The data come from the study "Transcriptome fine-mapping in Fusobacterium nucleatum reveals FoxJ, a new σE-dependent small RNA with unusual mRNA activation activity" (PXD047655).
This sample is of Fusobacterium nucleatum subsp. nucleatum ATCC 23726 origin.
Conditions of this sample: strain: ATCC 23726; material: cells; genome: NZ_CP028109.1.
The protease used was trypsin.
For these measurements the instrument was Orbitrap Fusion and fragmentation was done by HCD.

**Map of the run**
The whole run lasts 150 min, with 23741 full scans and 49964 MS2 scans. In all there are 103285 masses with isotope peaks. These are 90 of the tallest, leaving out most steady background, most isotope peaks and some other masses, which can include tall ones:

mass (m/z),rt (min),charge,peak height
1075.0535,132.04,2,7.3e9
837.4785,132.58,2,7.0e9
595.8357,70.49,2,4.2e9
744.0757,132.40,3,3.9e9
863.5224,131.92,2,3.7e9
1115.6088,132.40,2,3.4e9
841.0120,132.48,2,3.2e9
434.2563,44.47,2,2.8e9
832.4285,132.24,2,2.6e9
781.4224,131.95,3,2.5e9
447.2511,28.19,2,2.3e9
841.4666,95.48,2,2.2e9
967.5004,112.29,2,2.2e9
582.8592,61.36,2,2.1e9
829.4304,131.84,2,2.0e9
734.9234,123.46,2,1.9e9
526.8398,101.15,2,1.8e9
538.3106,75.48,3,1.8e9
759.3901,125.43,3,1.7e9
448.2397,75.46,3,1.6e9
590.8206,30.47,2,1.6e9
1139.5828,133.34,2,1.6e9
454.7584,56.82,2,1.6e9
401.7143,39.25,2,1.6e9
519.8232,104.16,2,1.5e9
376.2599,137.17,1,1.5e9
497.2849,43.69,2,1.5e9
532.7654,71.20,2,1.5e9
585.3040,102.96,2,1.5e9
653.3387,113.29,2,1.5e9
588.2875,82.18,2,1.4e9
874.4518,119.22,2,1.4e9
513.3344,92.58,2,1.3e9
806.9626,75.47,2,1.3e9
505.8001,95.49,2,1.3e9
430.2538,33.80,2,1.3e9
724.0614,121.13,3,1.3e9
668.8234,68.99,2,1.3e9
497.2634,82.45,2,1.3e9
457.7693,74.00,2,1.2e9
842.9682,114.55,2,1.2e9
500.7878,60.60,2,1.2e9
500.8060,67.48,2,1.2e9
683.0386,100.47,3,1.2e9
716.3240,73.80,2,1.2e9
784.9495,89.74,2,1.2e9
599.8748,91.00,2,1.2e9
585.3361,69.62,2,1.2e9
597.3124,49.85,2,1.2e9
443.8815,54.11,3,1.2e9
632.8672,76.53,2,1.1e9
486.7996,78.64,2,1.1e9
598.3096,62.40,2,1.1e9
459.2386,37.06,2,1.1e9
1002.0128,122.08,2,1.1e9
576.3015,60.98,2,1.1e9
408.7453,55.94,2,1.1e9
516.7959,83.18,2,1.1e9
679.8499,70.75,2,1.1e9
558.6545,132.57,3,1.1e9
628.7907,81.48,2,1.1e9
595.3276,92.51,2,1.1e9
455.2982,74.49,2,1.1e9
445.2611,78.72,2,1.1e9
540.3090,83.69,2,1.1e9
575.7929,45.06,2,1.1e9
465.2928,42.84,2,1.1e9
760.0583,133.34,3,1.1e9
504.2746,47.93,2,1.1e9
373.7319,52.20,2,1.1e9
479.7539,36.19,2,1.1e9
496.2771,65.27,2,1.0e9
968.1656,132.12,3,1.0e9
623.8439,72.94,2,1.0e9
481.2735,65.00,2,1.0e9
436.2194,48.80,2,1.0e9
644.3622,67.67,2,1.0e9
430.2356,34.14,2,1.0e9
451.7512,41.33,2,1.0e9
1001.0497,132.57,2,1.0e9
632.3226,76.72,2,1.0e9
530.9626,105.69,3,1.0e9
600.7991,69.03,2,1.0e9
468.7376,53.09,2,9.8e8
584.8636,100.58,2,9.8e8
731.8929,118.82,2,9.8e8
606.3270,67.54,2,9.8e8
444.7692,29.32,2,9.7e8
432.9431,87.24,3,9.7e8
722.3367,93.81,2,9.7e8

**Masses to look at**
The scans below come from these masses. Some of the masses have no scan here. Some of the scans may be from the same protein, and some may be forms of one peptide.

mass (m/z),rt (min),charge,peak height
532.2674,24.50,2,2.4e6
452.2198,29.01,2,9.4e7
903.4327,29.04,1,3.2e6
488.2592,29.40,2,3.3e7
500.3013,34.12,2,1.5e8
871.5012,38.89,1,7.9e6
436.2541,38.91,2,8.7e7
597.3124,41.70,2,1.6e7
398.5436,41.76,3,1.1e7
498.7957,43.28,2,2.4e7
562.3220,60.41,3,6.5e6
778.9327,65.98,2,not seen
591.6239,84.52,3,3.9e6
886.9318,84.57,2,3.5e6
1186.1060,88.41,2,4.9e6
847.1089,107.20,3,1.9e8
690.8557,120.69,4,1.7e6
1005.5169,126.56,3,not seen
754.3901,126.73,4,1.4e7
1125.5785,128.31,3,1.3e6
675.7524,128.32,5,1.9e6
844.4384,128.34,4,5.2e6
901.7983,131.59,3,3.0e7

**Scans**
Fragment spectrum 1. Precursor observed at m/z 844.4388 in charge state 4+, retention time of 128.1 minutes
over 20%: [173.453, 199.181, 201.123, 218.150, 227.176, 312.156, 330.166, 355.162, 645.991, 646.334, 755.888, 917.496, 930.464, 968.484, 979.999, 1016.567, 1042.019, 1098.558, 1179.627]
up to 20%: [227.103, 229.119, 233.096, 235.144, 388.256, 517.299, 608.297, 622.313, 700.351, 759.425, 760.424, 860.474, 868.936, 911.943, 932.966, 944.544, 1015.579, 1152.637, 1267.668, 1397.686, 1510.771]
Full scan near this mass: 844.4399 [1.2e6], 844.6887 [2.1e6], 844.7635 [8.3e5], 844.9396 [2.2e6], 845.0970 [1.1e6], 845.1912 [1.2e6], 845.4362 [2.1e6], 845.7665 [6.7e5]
Call: GFREILEGKHDDIPEQAFLYVGTIEEAVAK
Match confidence: 99%
Lower-ranked matches: none found
Marked peaks: 218.150 y2; 388.256 y4; 517.299 y5; 759.425 y7; 860.474 y8; 917.496 y9; 1016.567 y10; 1179.627 y11; 1397.686 b12; 1510.771 b13; 755.888 b13 2+; 868.936 b15 2+; 932.966 b16 2+; 622.313 b16 3+; 968.484 b17 2+; 645.991 b17 3+; 1042.019 b18 2+; 1098.558 b19 2+; 201.123 y2-NH3; 199.181 int IL-CO; 227.103 int PE; 227.176 int IL; 229.119 int DI; 355.162 int PEQ

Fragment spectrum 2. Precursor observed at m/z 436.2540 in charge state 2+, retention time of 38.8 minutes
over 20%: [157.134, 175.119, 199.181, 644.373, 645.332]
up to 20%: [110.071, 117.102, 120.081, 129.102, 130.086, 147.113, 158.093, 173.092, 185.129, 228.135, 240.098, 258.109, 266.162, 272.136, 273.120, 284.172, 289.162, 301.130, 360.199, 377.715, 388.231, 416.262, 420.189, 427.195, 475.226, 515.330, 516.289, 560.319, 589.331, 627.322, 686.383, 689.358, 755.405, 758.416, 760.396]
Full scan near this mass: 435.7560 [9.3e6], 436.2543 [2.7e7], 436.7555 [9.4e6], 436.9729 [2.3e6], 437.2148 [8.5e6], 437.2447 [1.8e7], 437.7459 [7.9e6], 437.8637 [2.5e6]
Call: LIEQVNR
Match confidence: 90%
Lower-ranked matches: VQEVLQR 5%
Marked peaks, taking the likeliest candidate: 175.119 y1; 289.162 y2; 388.231 y3; 516.289 y4; 645.332 y5; 758.416 y6; 158.093 y1-NH3; 272.136 y2-NH3; 627.322 y5-H2O; 199.181 a2; 228.135 int QV; 240.098 int EQ-H2O; 258.109 int EQ

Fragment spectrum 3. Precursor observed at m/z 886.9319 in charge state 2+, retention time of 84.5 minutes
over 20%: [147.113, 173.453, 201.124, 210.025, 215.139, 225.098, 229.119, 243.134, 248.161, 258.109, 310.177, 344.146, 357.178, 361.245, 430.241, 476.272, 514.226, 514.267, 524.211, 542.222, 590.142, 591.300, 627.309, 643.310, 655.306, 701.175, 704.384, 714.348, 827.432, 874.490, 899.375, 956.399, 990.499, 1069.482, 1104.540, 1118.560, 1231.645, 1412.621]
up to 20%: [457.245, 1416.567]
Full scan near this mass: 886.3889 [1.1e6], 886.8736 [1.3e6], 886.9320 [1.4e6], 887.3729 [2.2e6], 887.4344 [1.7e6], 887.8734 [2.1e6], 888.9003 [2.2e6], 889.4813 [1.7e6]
Call: TSESHIEDGIIDDITK
Match confidence: 99%
Lower-ranked matches: none found
Marked peaks: 147.113 y1; 248.161 y2; 361.245 y3; 476.272 y4; 591.300 y5; 704.384 y6; 874.490 y8; 1118.560 y10; 1231.645 y11; 542.222 b5; 655.306 b6; 899.375 b8; 956.399 b9; 1069.482 b10; 1412.621 b13; 524.211 b5-H2O; 514.226 a5; 627.309 a6; 201.124 int ID-CO; 215.139 int IT; 225.098 int SH; 229.119 int ID; 243.134 int IE; 344.146 int IDD

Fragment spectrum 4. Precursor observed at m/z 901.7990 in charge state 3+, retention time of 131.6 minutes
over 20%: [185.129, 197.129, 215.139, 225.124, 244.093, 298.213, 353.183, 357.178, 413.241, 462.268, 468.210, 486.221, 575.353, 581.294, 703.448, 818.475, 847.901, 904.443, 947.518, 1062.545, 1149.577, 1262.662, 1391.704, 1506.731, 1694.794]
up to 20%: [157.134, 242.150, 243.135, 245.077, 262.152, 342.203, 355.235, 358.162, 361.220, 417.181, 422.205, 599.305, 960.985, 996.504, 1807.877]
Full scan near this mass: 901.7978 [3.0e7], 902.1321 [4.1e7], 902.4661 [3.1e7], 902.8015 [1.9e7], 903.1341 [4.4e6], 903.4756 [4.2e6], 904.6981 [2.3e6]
Call: ELQDIIAILGMDELSDEDKLTVSR
Match confidence: 99%
Lower-ranked matches: none found
Marked peaks: 262.152 y2; 361.220 y3; 462.268 y4; 575.353 y5; 703.448 y6; 818.475 y7; 947.518 y8; 1062.545 y9; 1149.577 y10; 1262.662 y11; 1391.704 y12; 1506.731 y13; 1694.794 y15; 847.901 y15 2+; 1807.877 y16; 904.443 y16 2+; 960.985 y17 2+; 996.504 y18 2+; 243.135 b2; 486.221 b4; 599.305 b5; 225.124 b2-H2O; 353.183 b3-H2O; 468.210 b4-H2O; 581.294 b5-H2O; 215.139 a2; 157.134 int IA-CO; 185.129 int IA; 242.150 int LQ; 244.093 int QD; 245.077 int DE; 298.213 int IIA; 342.203 int DII; 355.235 int AILG; 357.178 int LQD; 358.162 int DEL; 413.241 int DIIA; 417.181 int LGMD

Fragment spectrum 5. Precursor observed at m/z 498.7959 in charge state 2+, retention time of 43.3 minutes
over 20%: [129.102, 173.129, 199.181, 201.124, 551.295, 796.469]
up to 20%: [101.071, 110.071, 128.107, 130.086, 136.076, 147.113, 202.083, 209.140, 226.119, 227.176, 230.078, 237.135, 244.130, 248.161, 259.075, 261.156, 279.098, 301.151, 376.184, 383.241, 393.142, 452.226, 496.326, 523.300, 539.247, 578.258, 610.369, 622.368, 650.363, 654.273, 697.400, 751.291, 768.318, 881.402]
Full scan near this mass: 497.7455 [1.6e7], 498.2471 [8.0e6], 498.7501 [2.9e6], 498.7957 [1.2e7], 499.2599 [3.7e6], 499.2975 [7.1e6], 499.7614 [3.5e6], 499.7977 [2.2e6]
Call: TVVSNIHVK
Match confidence: 99%
Lower-ranked matches: none found
Marked peaks: 147.113 y1; 383.241 y3; 496.326 y4; 610.369 y5; 697.400 y6; 796.469 y7; 201.124 b2; 129.102 y1-H2O; 130.086 y1-NH3; 173.129 a2; 202.083 int SN; 209.140 int HV-CO; 237.135 int HV; 301.151 int VSN; 452.226 int SNIH; 110.071 H immonium
Apparently also in the isolation window: LLNDYDNK/2 at m/z 497.75, with 227.176 b2; 261.156 y2; 376.184 y3; 539.247 y4; 654.273 y5; 768.318 y6; 881.402 y7

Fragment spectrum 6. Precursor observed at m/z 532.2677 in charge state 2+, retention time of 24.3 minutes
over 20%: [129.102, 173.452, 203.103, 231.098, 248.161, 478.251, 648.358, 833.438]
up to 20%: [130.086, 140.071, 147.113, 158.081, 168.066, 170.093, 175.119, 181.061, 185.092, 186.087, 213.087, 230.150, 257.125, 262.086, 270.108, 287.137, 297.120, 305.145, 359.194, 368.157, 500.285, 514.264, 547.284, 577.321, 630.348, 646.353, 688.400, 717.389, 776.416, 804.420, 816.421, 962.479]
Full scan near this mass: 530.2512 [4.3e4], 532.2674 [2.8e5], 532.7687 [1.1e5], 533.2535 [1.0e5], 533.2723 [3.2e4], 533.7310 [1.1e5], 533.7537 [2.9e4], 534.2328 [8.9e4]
Call: TEGQAVTETK
Match confidence: 99%
Lower-ranked matches: none found
Marked peaks: 147.113 y1; 248.161 y2; 478.251 y4; 577.321 y5; 648.358 y6; 776.416 y7; 833.438 y8; 962.479 y9; 231.098 b2; 129.102 y1-H2O; 130.086 y1-NH3; 230.150 y2-H2O; 359.194 y3-H2O; 630.348 y6-H2O; 213.087 b2-H2O; 270.108 b3-H2O; 203.103 a2; 186.087 int GQ; 257.125 int GQA
Apparently also in the isolation window: NM(+15.99)SAVTNNAK/2 at m/z 533.25, with 262.086 b2; 547.284 y5; 646.353 y6; 717.389 y7; 804.420 y8

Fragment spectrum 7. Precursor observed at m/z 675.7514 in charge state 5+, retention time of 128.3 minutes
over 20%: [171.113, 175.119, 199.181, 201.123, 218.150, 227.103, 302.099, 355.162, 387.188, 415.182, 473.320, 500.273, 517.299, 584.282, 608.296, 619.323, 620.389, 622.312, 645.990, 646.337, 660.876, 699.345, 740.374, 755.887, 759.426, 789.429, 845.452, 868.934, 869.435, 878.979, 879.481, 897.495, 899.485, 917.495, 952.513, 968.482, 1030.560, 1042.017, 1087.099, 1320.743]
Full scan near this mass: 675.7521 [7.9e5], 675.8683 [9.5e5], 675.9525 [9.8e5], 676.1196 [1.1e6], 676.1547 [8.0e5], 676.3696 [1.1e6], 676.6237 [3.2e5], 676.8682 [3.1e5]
Same neutral mass as scan 1, in a different charge state and at about the same time. Shared peaks include scan 1's b16 3+, b17 2+, b17 3+, b18 2+, y2, y5, y7 and y9.
Call: GFREILEGKHDDIPEQAFLYVGTIEEAVAK
Match confidence: 90%
Lower-ranked matches: none found
Marked peaks: 218.150 y2; 517.299 y5; 646.337 y6; 759.426 y7; 917.495 y9; 845.452 b7; 1030.560 b9; 699.345 b12 2+; 755.887 b13 2+; 868.934 b15 2+; 622.312 b16 3+; 968.482 b17 2+; 645.990 b17 3+; 1042.017 b18 2+; 201.123 y2-NH3; 500.273 y5-NH3; 899.485 y9-H2O; 227.103 int PE; 355.162 int PEQ; 869.435 b15 2+ M+1
Apparently also in the isolation window: IGEDIIGVFGELHPNLVNYFGIKR/4 at m/z 675.87, with 171.113 b2; 175.119 y1; 415.182 b4; 473.320 y4; 620.389 y5; 897.495 y7; 1320.743 y11

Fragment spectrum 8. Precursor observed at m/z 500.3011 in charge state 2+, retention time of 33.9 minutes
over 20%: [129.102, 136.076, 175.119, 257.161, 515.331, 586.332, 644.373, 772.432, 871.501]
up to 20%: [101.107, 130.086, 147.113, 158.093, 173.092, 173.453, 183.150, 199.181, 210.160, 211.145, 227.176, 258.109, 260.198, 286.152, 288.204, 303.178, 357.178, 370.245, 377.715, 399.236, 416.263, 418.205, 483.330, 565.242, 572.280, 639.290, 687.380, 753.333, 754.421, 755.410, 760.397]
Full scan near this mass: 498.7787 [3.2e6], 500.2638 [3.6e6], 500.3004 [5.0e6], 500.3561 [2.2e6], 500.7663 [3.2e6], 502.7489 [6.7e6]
Call: KVQEVLQR
Match confidence: 99%
Lower-ranked matches: none found
Marked peaks: 175.119 y1; 303.178 y2; 416.263 y3; 515.331 y4; 644.373 y5; 772.432 y6; 871.501 y7; 158.093 y1-NH3; 286.152 y2-NH3; 399.236 y3-NH3; 754.421 y6-H2O; 755.410 y6-NH3; 377.715 y6-H2O 2+; 210.160 b2-H2O; 211.145 b2-NH3; 101.107 a1; 258.109 int QE; 357.178 int VQE

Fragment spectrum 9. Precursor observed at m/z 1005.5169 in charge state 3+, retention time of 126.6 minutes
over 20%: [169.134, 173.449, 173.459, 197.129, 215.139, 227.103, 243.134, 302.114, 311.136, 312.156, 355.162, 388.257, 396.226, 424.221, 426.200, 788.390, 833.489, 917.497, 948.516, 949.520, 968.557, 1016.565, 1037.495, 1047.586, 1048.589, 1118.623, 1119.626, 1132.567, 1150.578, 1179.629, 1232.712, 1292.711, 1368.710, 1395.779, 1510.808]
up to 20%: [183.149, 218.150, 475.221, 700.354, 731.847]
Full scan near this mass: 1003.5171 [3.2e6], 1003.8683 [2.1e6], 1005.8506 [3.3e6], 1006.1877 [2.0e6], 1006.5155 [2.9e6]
Compared with scan 7, the neutral mass is about 360.19 Da lighter. The peaks in common include scan 7's y2 and y9. Shifted by that mass, divided by the ion's charge: that scan's b17 2+ to 788.390 (b14 2+ here).
Call: EILEGKHDDIPEQAFLYVGTIEEAVAK
Match confidence: 90%
Lower-ranked matches: none found
Marked peaks: 218.150 y2; 388.257 y4; 917.497 y9; 1016.565 y10; 1179.629 y11; 1292.711 y12; 1510.808 y14; 243.134 b2; 1037.495 b9; 1150.578 b10; 788.390 b14 2+; 1132.567 b10-H2O; 215.139 a2; 355.162 int PEQ; 426.200 int PEQA
Apparently also in the isolation window: DWPVDYIAVDAIYTPIR/2 at m/z 1004.02, with 302.114 b2; 833.489 y7; 948.516 y8; 1047.586 y9; 1118.623 y10

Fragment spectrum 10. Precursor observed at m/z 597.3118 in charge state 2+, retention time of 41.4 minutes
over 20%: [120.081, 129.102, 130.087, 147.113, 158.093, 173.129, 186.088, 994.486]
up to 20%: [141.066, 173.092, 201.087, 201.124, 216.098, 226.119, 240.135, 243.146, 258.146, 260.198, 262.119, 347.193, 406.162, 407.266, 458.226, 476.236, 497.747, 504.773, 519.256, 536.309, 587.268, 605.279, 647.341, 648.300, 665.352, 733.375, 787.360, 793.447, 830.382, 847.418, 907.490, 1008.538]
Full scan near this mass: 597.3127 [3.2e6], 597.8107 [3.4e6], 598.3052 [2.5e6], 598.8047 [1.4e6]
Call: NATNKEEFLK
Match confidence: 99%
Lower-ranked matches: none found
Marked peaks: 147.113 y1; 260.198 y2; 407.266 y3; 536.309 y4; 665.352 y5; 793.447 y6; 907.490 y7; 1008.538 y8; 504.773 y8 2+; 186.088 b2; 787.360 b7; 129.102 y1-H2O; 130.087 y1-NH3; 647.341 y5-H2O; 158.093 a2; 173.092 int AT; 216.098 int TN; 240.135 int KE-H2O; 243.146 int NK; 258.146 int KE; 406.162 int EEF; 120.081 F immonium

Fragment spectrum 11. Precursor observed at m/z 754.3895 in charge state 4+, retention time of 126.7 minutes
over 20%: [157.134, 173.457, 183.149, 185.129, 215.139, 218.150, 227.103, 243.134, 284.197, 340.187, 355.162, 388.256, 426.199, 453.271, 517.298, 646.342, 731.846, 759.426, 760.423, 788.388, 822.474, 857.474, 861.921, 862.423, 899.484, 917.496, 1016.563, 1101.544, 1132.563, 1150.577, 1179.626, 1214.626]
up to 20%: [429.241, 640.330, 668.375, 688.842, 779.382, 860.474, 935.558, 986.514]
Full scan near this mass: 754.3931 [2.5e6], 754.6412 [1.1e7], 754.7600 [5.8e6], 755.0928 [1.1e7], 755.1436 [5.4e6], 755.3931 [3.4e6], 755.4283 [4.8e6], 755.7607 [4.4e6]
Same neutral mass as scan 9, in a different charge state and at about the same time. Recurring here: scan 9's b2, b10, b14 2+, y2, y4, y9, y10 and y11.
Call: EILEGKHDDIPEQAFLYVGTIEEAVAK
Match confidence: 99%
Lower-ranked matches: none found
Marked peaks: 218.150 y2; 388.256 y4; 517.298 y5; 646.342 y6; 759.426 y7; 860.474 y8; 917.496 y9; 1016.563 y10; 1179.626 y11; 243.134 b2; 1150.577 b10; 688.842 b12 2+; 788.388 b14 2+; 861.921 b15 2+; 899.484 y9-H2O; 1132.563 b10-H2O; 779.382 b14-H2O 2+; 215.139 a2; 227.103 int PE; 340.187 int IPE; 355.162 int PEQ; 426.199 int PEQA; 862.423 b15 2+ M+1

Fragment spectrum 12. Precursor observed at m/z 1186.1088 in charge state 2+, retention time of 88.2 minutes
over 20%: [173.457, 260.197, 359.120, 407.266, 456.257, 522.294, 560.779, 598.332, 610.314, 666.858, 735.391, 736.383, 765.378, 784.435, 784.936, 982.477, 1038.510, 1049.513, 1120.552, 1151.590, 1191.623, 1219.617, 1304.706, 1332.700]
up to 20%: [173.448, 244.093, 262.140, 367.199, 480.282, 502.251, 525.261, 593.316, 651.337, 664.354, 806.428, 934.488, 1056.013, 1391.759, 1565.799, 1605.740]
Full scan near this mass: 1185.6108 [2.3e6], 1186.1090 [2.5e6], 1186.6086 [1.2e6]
Call: LRADHAAAQDAVLSSVNEDFLK picked at isotope +1
Match confidence: 90%
Lower-ranked matches: none found
Marked peaks: 260.197 y2; 407.266 y3; 522.294 y4; 651.337 y5; 765.378 y6; 1038.510 y9; 1151.590 y10; 456.257 b4; 593.316 b5; 664.354 b6; 735.391 b7; 806.428 b8; 934.488 b9; 1049.513 b10; 1120.552 b11; 560.779 b11 2+; 1219.617 b12; 610.314 b12 2+; 1332.700 b13; 666.858 b13 2+; 982.477 b19 2+; 1056.013 b20 2+; 1191.623 a12; 1304.706 a13; 244.093 int QD; 359.120 int NED

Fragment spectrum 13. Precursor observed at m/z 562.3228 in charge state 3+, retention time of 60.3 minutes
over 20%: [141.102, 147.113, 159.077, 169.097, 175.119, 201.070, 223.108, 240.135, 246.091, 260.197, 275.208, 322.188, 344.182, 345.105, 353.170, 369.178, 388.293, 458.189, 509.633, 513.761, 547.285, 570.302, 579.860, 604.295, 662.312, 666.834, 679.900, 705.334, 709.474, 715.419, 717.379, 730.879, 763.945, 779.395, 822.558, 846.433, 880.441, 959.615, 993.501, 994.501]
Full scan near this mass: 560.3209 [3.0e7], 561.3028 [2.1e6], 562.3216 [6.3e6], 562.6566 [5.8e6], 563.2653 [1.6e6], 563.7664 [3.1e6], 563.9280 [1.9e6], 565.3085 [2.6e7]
Call: GTPAAEAGAHIAHIIKK
Match confidence: 99%
Lower-ranked matches: none found
Marked peaks: 147.113 y1; 275.208 y2; 388.293 y3; 709.474 y6; 822.558 y7; 959.615 y8; 579.860 y11 2+; 679.900 y13 2+; 715.419 y14 2+; 763.945 y15 2+; 509.633 y15 3+; 159.077 b2; 240.135 int PAA; 322.188 int AHI; 369.178 int PAAE
Apparently also in the isolation window: KFALDAVSDR/2 at m/z 561.30, with 175.119 y1; 547.285 y5; 662.312 y6; 846.433 y8; 993.501 y9

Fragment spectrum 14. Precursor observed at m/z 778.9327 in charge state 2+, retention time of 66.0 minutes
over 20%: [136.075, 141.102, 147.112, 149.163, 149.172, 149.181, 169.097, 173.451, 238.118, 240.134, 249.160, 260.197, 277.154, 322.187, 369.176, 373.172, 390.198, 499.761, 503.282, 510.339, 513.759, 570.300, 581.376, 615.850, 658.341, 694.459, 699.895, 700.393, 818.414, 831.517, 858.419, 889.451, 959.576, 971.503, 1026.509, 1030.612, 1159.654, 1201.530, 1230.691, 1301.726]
Relative to scan 13, the neutral mass is about 128.10 Da lighter. Recurring here: that scan's y1. Moved by the same mass, divided by the ion's charge: that scan's y3 to 260.197 (y2 here), y6 to 581.376 (y5 here), y7 to 694.459 (y6 here), y8 to 831.517 (y7 here), y13 2+ to 615.850 (y12 2+ here).
Call: GTPAAEAGAHIAHIIK
Match confidence: 99%
Lower-ranked matches: none found
Marked peaks: 147.112 y1; 260.197 y2; 510.339 y4; 581.376 y5; 694.459 y6; 831.517 y7; 959.576 y9; 1030.612 y10; 1159.654 y11; 1230.691 y12; 615.850 y12 2+; 1301.726 y13; 699.895 y14 2+; 238.118 b3-H2O; 240.134 int PAA; 322.187 int AHI; 369.176 int PAAE; 700.393 y14 2+ M+1

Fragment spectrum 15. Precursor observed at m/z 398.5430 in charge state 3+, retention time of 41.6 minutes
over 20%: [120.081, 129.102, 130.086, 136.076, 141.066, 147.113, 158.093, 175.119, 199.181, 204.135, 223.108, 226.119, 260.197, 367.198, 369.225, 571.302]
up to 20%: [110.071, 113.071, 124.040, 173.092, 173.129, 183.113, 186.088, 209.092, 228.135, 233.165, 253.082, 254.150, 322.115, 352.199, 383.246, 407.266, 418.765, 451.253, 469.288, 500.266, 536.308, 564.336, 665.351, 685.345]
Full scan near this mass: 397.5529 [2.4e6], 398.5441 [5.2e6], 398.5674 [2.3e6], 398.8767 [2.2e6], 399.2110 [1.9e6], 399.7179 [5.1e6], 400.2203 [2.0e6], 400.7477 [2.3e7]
The same neutral mass as scan 10, in a different charge state and at about the same time. Recurring here: scan 10's b2, y1, y2, y3, y4 and y5.
Call: NATNKEEFLK
Match confidence: 99%
Lower-ranked matches: none found
Marked peaks: 147.113 y1; 260.197 y2; 407.266 y3; 204.135 y3 2+; 536.308 y4; 665.351 y5; 186.088 b2; 129.102 y1-H2O; 130.086 y1-NH3; 158.093 a2; 120.081 F immonium

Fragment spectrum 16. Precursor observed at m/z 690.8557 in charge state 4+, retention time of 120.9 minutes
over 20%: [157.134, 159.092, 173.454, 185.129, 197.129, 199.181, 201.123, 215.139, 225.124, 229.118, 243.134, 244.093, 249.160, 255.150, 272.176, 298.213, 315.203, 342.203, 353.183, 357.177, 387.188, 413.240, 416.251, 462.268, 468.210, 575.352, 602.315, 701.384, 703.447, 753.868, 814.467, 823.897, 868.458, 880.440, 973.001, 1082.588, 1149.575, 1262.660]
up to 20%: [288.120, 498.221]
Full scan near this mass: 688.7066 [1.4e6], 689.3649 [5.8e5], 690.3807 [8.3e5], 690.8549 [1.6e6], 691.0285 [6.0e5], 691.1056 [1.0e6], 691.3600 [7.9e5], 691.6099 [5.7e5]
Call: unassigned

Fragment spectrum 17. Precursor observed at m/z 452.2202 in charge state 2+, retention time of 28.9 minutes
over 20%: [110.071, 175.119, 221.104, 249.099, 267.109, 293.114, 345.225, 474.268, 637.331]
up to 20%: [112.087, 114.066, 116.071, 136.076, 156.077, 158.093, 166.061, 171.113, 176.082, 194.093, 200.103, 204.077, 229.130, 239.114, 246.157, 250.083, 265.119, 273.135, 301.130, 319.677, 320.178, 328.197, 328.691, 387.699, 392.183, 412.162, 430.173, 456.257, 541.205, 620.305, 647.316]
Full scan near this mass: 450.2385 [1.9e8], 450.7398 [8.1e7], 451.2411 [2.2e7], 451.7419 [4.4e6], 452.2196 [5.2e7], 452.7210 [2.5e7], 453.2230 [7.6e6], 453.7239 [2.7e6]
Call: EHYEVAR
Match confidence: 99%
Lower-ranked matches: none found
Marked peaks: 175.119 y1; 246.157 y2; 345.225 y3; 474.268 y4; 637.331 y5; 387.699 y6 2+; 267.109 b2; 430.173 b3; 158.093 y1-NH3; 229.130 y2-NH3; 328.197 y3-NH3; 456.257 y4-H2O; 620.305 y5-NH3; 249.099 b2-H2O; 412.162 b3-H2O; 541.205 b4-H2O; 239.114 a2; 171.113 int VA; 265.119 int YE-CO; 273.135 int HY-CO; 293.114 int YE; 301.130 int HY; 392.183 int YEV; 110.071 H immonium; 112.087 R-NH3 immonium; 136.076 Y immonium

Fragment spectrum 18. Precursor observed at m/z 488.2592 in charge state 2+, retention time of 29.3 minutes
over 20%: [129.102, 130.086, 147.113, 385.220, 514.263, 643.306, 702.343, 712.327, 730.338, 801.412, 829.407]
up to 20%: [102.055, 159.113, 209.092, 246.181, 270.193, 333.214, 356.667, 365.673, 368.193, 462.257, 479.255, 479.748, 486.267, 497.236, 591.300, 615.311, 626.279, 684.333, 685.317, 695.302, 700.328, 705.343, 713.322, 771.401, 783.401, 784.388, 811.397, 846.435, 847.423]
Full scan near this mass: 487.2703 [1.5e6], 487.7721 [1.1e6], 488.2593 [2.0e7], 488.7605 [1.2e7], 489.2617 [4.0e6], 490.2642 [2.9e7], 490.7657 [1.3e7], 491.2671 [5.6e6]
Call: RLDEESVK
Match confidence: 99%
Lower-ranked matches: none found
Marked peaks: 147.113 y1; 246.181 y2; 333.214 y3; 462.257 y4; 591.300 y5; 270.193 b2; 385.220 b3; 514.263 b4; 643.306 b5; 730.338 b6; 365.673 b6 2+; 829.407 b7; 129.102 y1-H2O; 130.086 y1-NH3; 368.193 b3-NH3; 497.236 b4-NH3; 626.279 b5-NH3; 712.327 b6-H2O; 356.667 b6-H2O 2+; 811.397 b7-H2O; 486.267 a4; 615.311 a5; 702.343 a6; 801.412 a7; 479.255 precursor-H2O 2+; 479.748 precursor-NH3 2+; 102.055 E immonium

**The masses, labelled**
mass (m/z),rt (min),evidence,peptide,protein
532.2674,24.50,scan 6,TEGQAVTETK,eutC
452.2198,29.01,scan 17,EHYEVAR,atpD
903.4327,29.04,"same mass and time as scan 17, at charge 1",EHYEVAR,atpD
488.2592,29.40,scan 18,RLDEESVK,eutC
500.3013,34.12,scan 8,KVQEVLQR,atpD
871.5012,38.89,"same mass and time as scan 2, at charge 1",LIEQVNR,thyA
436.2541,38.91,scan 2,LIEQVNR,thyA
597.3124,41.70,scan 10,NATNKEEFLK,eutC
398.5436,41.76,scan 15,NATNKEEFLK,eutC
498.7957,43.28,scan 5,TVVSNIHVK,eutC
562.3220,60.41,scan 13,GTPAAEAGAHIAHIIKK,eutC
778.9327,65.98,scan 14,GTPAAEAGAHIAHIIK,eutC
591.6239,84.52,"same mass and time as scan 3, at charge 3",TSESHIEDGIIDDITK,eutC
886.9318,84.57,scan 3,TSESHIEDGIIDDITK,eutC
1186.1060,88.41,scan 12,LRADHAAAQDAVLSSVNEDFLK picked at isotope +1,eutC
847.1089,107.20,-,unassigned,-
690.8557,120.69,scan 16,unassigned,-
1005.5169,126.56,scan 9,EILEGKHDDIPEQAFLYVGTIEEAVAK,atpD
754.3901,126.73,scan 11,EILEGKHDDIPEQAFLYVGTIEEAVAK,atpD
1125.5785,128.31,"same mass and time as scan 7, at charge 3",GFREILEGKHDDIPEQAFLYVGTIEEAVAK,atpD
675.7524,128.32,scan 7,GFREILEGKHDDIPEQAFLYVGTIEEAVAK,atpD
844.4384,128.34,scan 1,GFREILEGKHDDIPEQAFLYVGTIEEAVAK,atpD
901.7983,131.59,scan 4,ELQDIIAILGMDELSDEDKLTVSR,atpD

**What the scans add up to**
- Scans 1, 4, 7, 8, 9, 11 and 17: 5 peptides of ATP synthase subunit beta (atpD, Q8RGE2). These scans cover residues 353-367, 370-393 and 427-456 of its 462 residues.
- Scans 3, 5, 6, 10, 12, 13, 14, 15 and 18: 8 peptides of Ethanolamine ammonia-lyase small subunit (eutC, Q8RH35). These scans cover residues 24-33, 35-50, 61-70, 96-117, 143-150 and 257-282 of its 295 residues.